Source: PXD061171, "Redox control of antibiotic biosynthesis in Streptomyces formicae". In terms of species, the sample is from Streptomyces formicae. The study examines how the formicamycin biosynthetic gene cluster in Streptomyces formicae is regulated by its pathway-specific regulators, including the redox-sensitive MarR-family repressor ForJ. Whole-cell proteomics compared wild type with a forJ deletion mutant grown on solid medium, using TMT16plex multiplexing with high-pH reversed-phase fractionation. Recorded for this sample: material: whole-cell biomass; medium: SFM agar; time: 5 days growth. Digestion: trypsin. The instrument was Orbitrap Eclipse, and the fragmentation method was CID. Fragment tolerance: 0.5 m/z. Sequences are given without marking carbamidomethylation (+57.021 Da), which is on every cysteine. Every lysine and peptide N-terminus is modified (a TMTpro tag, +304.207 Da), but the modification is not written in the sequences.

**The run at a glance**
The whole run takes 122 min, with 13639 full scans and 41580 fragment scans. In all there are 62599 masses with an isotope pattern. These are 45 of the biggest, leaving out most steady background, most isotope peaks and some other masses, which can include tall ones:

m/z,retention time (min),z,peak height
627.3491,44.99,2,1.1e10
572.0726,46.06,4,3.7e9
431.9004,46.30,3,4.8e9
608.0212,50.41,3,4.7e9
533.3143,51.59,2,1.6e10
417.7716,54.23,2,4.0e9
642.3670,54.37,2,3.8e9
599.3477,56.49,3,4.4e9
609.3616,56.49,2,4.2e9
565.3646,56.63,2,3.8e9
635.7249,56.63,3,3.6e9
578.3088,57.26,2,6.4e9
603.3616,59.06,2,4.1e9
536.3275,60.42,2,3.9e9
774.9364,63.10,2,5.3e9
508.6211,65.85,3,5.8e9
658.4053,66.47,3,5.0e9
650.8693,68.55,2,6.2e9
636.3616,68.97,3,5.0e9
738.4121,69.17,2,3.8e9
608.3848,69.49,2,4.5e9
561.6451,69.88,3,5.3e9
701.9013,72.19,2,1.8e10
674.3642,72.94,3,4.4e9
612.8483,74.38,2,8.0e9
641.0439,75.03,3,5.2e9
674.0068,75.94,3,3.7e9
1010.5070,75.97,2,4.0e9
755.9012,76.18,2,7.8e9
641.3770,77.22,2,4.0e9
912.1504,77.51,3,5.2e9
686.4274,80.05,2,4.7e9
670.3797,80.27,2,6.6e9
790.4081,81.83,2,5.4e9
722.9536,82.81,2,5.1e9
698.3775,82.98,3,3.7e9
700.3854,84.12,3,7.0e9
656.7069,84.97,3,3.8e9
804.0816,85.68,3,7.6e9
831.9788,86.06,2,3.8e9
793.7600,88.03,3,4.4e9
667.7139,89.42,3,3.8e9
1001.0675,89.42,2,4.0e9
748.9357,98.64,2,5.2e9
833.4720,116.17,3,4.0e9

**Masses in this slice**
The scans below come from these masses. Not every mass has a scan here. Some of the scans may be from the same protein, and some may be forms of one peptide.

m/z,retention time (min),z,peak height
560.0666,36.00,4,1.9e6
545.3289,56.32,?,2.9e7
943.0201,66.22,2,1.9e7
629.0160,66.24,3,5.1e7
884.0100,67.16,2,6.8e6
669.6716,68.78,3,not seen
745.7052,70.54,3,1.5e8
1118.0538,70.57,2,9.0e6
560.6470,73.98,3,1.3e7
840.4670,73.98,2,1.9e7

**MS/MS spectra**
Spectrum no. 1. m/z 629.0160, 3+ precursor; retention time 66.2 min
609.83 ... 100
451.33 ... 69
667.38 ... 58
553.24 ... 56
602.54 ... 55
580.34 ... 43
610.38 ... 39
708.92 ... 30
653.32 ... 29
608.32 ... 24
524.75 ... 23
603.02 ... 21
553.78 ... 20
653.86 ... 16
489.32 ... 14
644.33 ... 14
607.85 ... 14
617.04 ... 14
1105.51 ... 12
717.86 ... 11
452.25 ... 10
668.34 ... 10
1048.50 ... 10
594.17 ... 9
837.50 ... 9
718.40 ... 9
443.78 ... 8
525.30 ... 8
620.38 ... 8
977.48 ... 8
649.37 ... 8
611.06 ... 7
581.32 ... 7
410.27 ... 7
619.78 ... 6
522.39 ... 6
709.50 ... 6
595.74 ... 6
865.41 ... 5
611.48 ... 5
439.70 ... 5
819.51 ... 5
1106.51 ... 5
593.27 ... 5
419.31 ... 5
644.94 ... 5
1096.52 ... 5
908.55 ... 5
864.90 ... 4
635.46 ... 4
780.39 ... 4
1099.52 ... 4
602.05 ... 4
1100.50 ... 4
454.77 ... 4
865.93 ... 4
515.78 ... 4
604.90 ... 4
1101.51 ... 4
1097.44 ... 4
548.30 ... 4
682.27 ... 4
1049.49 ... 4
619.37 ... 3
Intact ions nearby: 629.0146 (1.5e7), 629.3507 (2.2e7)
Labelled peaks: 451.33 y1 | 580.34 y2 | 667.38 y3 | 780.39 y4 | 837.50 y5 | 908.55 y6 | 454.77 y6++ | 718.40 b4 | 977.48 b6 | 489.32 b6++ | 1048.50 b7 | 524.75 b7++ | 1105.51 b8 | 553.24 b8++ | 609.83 b9++ | 653.32 b10++ | 717.86 b11++ | 649.37 y3-H2O | 819.51 y5-H2O | 644.33 b10-H2O++ | 708.92 b11-H2O++ | 452.25 y1 iso1 | 581.32 y2 iso1 | 668.34 y3 iso1 | 1049.49 b7 iso1 | 1106.51 b8 iso1
ID: LDGQCVAGLSEK
Estimated confidence: almost certain
Other candidates: none found

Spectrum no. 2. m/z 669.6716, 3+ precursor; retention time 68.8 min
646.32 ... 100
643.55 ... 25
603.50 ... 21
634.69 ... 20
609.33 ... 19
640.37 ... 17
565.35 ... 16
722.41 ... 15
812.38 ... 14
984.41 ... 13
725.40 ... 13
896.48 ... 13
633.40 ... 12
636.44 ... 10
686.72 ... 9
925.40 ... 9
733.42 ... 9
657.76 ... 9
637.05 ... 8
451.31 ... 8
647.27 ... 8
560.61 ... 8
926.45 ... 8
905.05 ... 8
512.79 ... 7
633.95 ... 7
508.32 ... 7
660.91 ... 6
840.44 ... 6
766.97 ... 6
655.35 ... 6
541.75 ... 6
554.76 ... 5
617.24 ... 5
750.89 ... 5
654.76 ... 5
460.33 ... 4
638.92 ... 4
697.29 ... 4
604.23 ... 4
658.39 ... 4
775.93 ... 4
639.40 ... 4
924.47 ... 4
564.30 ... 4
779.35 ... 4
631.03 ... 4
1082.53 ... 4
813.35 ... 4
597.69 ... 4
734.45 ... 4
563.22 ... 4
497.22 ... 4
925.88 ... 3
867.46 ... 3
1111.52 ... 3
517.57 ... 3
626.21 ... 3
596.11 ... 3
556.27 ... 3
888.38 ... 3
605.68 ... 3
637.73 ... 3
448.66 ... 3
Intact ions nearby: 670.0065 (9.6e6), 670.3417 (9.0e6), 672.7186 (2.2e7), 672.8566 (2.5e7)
Labelled peaks: 497.22 y4 | 626.21 y5 | 697.29 y6 | 812.38 y7 | 925.40 y8 | 1111.52 y9 | 556.27 y9++ | 563.22 b3 | 733.42 b5 | 896.48 b6 | 1082.53 b7 | 609.33 y5-NH3 | 734.45 b5 iso1 | 813.35 y7 iso1
ID: SGNLGYWIDAEHQGR
Estimated confidence: almost certain
Other candidates: none found

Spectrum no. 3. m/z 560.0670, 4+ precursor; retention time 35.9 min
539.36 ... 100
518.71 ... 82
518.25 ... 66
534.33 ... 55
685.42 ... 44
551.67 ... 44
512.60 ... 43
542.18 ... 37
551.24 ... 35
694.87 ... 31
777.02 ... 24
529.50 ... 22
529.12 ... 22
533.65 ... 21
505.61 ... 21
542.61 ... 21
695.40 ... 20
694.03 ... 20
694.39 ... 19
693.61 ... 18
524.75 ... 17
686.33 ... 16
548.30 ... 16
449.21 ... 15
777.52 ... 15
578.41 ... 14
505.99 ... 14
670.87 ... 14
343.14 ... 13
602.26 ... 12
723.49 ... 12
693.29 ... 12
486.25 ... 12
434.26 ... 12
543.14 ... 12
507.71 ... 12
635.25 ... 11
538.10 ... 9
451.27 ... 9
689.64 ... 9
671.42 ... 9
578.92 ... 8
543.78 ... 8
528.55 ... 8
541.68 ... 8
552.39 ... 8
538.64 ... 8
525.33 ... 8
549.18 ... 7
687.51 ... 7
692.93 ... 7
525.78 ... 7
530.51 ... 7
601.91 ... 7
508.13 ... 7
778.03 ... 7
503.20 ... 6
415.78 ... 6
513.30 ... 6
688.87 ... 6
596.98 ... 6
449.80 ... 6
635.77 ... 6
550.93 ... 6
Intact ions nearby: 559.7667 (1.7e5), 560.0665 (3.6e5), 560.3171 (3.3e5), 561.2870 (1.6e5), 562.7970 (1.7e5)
Labelled peaks: 451.27 y1 | 723.49 y4 | 670.87 y7++ | 777.02 y9++ | 434.26 b1 | 548.30 b2 | 685.42 b3 | 343.14 b3++ | 449.21 b5++ | 542.18 b7++ | 549.18 b2 iso1 | 686.33 b3 iso1
ID: ENHPDANKGNTK
Estimated confidence: almost certain
Other candidates: none found

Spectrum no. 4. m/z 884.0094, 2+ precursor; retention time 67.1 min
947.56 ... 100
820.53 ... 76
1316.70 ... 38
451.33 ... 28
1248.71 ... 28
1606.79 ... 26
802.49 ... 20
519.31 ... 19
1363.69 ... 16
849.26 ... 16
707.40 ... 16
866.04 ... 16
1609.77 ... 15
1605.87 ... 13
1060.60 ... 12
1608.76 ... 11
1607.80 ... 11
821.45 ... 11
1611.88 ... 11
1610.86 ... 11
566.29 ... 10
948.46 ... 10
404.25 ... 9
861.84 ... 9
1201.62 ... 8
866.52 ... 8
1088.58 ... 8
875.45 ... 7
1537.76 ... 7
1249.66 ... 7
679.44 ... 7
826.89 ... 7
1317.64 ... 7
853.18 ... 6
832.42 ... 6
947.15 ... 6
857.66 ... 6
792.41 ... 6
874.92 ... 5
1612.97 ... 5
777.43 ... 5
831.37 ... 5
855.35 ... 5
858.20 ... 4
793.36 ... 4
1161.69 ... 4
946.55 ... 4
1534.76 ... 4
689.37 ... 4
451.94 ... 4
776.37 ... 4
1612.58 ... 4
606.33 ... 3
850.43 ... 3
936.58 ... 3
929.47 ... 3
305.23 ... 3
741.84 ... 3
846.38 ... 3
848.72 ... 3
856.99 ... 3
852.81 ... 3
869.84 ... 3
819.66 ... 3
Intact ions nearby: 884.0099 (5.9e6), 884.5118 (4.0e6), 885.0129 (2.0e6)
Labelled peaks: 451.33 y1 | 566.29 y2 | 947.56 y6 | 1060.60 y7 | 1161.69 y8 | 1248.71 y9 | 1363.69 y10 | 404.25 b1 | 519.31 b2 | 606.33 b3 | 707.40 b4 | 820.53 b5 | 1088.58 b8 | 1201.62 b9 | 1316.70 b10 | 776.37 y4-NH3 | 832.42 y5-H2O | 929.47 y6-H2O | 689.37 b4-H2O | 802.49 b5-H2O | 792.41 a5 | 946.55 a7 | 874.92 precursor-H2O++ | 821.45 b5 iso1 | 948.46 y6 iso1 | 1249.66 y9 iso1 | 1317.64 b10 iso1
ID: VDSTLPGNLDK
Estimated confidence: almost certain
Other candidates: none found

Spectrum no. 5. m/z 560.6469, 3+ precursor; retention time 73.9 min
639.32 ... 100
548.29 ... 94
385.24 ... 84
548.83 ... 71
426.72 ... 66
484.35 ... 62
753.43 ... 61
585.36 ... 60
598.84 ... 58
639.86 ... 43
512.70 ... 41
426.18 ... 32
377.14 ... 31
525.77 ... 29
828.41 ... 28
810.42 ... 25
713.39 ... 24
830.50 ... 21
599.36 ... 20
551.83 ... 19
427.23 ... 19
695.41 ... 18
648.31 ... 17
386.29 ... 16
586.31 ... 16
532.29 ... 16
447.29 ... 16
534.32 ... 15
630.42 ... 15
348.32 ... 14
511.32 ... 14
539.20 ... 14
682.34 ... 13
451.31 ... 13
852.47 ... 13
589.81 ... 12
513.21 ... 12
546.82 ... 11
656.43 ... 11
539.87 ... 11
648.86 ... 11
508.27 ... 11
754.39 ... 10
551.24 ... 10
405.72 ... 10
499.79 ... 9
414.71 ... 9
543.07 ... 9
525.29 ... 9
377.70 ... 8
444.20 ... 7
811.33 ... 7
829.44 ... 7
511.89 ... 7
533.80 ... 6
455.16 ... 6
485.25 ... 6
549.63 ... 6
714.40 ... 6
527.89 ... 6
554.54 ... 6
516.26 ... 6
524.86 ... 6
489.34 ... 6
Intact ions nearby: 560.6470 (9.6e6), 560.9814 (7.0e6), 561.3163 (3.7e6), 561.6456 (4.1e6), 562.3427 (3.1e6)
Labelled peaks: 385.24 y3 | 484.35 y4 | 585.36 y5 | 656.43 y6 | 713.39 y7 | 828.41 y8 | 414.71 y8++ | 499.79 y10++ | 682.34 b3 | 852.47 b5 | 512.70 b7++ | 548.29 b8++ | 598.84 b9++ | 648.31 b10++ | 525.29 a2 | 639.32 b10-H2O++ or y6-NH3 | 753.43 b4 or b12++ | 386.29 y3 iso1 | 485.25 y4 iso1 | 586.31 y5 iso1 | 714.40 y7 iso1 | 829.44 y8 iso1
ID: FTEAVDGATVPLR
Estimated confidence: almost certain
Other candidates: none found

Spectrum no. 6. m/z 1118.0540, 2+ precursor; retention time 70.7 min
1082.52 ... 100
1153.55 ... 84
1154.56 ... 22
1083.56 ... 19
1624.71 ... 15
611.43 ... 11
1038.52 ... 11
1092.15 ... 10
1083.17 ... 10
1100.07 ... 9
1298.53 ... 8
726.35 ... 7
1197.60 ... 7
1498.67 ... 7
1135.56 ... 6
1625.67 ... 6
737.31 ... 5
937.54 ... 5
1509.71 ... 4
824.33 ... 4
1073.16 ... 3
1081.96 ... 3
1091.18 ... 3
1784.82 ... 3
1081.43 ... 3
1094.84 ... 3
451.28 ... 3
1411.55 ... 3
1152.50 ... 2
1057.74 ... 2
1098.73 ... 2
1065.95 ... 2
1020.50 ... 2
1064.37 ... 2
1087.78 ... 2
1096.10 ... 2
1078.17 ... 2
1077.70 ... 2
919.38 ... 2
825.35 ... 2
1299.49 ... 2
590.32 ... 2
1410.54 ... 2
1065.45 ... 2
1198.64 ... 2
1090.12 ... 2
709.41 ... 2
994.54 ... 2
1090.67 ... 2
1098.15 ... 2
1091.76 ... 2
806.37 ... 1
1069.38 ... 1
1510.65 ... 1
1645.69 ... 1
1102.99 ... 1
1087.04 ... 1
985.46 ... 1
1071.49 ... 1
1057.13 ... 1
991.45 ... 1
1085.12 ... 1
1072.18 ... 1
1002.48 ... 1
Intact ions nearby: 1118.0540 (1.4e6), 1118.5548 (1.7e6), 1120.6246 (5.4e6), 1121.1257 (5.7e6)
Labelled peaks: 451.28 y1 | 611.43 y2 | 726.35 y3 | 985.46 y5 | 1082.52 y6 | 1197.60 y7 | 1298.53 y8 | 1411.55 y9 | 1498.67 y10 | 590.32 b5 | 737.31 b6 | 824.33 b7 | 1038.52 b9 | 1153.55 b10 | 1509.71 b13 | 1624.71 b14 | 1784.82 b15 | 806.37 b7-H2O | 1020.50 b9-H2O | 1135.56 b10-H2O | 1154.56 b10 iso1 | 1198.64 y7 iso1 | 1299.49 y8 iso1 | 1510.65 b13 iso1 | 1625.67 b14 iso1
ID: GGGGGFSLTDPCVDCK
Estimated confidence: almost certain
Other candidates: none found

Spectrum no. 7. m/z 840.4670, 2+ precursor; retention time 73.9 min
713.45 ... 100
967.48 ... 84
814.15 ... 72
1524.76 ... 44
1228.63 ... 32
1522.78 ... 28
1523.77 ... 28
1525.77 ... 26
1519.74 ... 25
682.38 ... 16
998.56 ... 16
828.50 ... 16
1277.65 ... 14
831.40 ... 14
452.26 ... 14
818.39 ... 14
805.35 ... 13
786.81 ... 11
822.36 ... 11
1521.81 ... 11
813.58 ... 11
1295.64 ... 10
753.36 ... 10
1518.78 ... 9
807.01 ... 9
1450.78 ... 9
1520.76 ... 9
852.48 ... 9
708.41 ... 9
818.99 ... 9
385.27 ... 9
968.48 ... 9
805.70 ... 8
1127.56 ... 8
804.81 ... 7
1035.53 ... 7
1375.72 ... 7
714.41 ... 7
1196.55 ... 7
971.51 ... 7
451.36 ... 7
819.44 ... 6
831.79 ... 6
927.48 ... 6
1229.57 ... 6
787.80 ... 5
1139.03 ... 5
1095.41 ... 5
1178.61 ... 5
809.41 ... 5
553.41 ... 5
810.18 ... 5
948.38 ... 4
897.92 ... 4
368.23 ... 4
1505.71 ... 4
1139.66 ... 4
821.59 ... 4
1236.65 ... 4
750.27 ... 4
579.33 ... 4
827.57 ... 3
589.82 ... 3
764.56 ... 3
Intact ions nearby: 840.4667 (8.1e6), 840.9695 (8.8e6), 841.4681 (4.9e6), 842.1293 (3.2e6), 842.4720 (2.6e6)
The same neutral mass as scan 5, in a different charge state and at about the same time. The peaks in common include scan 5's b3, b5, y3, y7 and y8.
Labelled peaks: 385.27 y3 | 713.45 y7 | 828.50 y8 | 927.48 y9 | 998.56 y10 | 1127.56 y11 | 1228.63 y12 | 452.26 b1 | 553.41 b2 | 682.38 b3 | 753.36 b4 | 852.48 b5 | 967.48 b6 | 1095.41 b8 | 1196.55 b9 | 1295.64 b10 | 1505.71 b12 | 368.23 y3-NH3 | 1178.61 b9-H2O | 1277.65 b10-H2O | 1375.72 b11-NH3 | 831.40 precursor-H2O++ | 714.41 y7 iso1 | 968.48 b6 iso1 | 1229.57 y12 iso1
ID: FTEAVDGATVPLR
Estimated confidence: almost certain
Other candidates: none found

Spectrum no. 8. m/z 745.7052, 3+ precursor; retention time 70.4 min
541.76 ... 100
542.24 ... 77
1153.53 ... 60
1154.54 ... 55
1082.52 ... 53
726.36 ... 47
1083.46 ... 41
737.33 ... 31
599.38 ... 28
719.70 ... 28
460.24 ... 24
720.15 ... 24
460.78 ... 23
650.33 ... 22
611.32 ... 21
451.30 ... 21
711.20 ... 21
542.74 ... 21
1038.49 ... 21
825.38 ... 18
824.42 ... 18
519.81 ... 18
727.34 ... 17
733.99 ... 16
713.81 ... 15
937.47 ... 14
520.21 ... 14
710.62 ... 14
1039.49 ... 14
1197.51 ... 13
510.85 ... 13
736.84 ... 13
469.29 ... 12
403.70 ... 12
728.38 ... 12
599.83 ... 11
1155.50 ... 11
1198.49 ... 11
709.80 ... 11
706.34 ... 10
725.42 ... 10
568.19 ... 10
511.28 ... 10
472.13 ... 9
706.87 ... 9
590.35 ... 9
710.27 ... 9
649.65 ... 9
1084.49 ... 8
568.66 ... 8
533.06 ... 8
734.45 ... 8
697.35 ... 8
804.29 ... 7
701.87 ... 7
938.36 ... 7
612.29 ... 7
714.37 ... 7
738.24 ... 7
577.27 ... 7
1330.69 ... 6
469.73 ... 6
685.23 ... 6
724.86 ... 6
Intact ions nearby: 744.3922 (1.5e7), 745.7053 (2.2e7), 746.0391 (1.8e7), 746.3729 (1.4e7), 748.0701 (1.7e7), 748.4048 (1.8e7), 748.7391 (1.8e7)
The same neutral mass as scan 6, in a different charge state and at about the same time. Shared peaks include that scan's b7, b9, b10, y1, y2, y3, y6 and y7.
Labelled peaks: 451.30 y1 | 611.32 y2 | 726.36 y3 | 825.38 y4 | 1082.52 y6 | 541.76 y6++ | 1197.51 y7 | 599.38 y7++ | 649.65 y8++ | 590.35 b5 | 737.33 b6 | 824.42 b7 | 469.29 b8++ | 1038.49 b9 | 519.81 b9++ | 1153.53 b10 | 577.27 b10++ | 460.24 b8-H2O++ | 510.85 b9-H2O++ | 937.47 b8 or y15++ | 612.29 y2 iso1 | 727.34 y3 iso1 | 738.24 b6 iso1 | 1039.49 b9 iso1 | 1083.46 y6 iso1 | 1154.54 b10 iso1 | 1198.49 y7 iso1
ID: GGGGGFSLTDPCVDCK
Estimated confidence: almost certain
Other candidates: none found

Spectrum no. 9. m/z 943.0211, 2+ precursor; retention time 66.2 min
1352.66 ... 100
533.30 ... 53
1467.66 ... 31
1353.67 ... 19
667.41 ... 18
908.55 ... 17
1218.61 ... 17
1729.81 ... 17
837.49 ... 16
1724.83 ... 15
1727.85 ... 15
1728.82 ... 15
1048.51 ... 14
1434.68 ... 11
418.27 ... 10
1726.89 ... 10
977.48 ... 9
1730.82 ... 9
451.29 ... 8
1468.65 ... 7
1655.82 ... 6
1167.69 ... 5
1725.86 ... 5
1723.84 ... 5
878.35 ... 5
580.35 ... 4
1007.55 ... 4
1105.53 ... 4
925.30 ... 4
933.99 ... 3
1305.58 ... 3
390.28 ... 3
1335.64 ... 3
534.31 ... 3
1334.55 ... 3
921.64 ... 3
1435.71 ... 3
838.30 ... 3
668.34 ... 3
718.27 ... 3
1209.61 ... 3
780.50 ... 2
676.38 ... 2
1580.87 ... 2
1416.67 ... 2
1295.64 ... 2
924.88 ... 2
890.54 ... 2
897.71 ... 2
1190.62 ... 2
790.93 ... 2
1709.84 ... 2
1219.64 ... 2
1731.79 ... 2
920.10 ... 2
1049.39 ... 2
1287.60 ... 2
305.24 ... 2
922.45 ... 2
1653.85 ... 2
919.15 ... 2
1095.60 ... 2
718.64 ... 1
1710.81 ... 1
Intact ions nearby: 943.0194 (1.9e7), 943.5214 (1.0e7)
Same neutral mass as scan 1, in a different charge state and at about the same time. Shared peaks include scan 1's b7, b8, y1, y2, y3, y4, y5 and y6.
Labelled peaks: 451.29 y1 | 580.35 y2 | 667.41 y3 | 780.50 y4 | 837.49 y5 | 908.55 y6 | 1007.55 y7 | 1167.69 y8 | 1295.64 y9 | 1352.66 y10 | 1467.66 y11 | 418.27 b1 | 533.30 b2 | 718.27 b4 | 878.35 b5 | 977.48 b6 | 1048.51 b7 | 1105.53 b8 | 1218.61 b9 | 1305.58 b10 | 1434.68 b11 | 890.54 y6-H2O | 1334.55 y10-H2O | 1335.64 y10-NH3 | 1287.60 b10-H2O | 1416.67 b11-H2O | 390.28 a1 | 933.99 precursor-H2O++ | 534.31 b2 iso1 | 668.34 y3 iso1 | 838.30 y5 iso1 | 1049.39 b7 iso1 | 1219.64 b9 iso1 | 1353.67 y10 iso1 | 1435.71 b11 iso1 | 1468.65 y11 iso1
ID: LDGQCVAGLSEK
Estimated confidence: almost certain
Other candidates: none found

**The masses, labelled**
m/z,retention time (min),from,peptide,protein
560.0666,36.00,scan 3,ENHPDANKGNTK,dnaJ
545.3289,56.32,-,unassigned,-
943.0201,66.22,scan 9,LDGQCVAGLSEK,triacylglycerol lipase (A0A291Q4U8)
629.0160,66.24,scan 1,LDGQCVAGLSEK,triacylglycerol lipase (A0A291Q4U8)
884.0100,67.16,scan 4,VDSTLPGNLDK,triacylglycerol lipase (A0A291Q4U8)
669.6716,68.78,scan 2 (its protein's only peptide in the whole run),SGNLGYWIDAEHQGR,Ribosomal-protein-S5p-alanine acetyltransferase (A0A291QL81) (rests on one peptide)
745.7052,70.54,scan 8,GGGGGFSLTDPCVDCK,dnaJ
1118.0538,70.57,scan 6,GGGGGFSLTDPCVDCK,dnaJ
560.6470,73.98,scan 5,FTEAVDGATVPLR,dnaJ
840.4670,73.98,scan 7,FTEAVDGATVPLR,dnaJ

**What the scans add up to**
- Scans 1, 4 and 9: 2 peptides of triacylglycerol lipase (KY5_1594c, A0A291Q4U8). These scans cover residues 149-159 and 184-195 of its 272 residues.
- Scans 3, 5, 6, 7 and 8: 3 peptides of Chaperone protein DnaJ (dnaJ, A0A291QCA4). These scans cover residues 36-47, 158-170 and 205-220 of its 397 residues.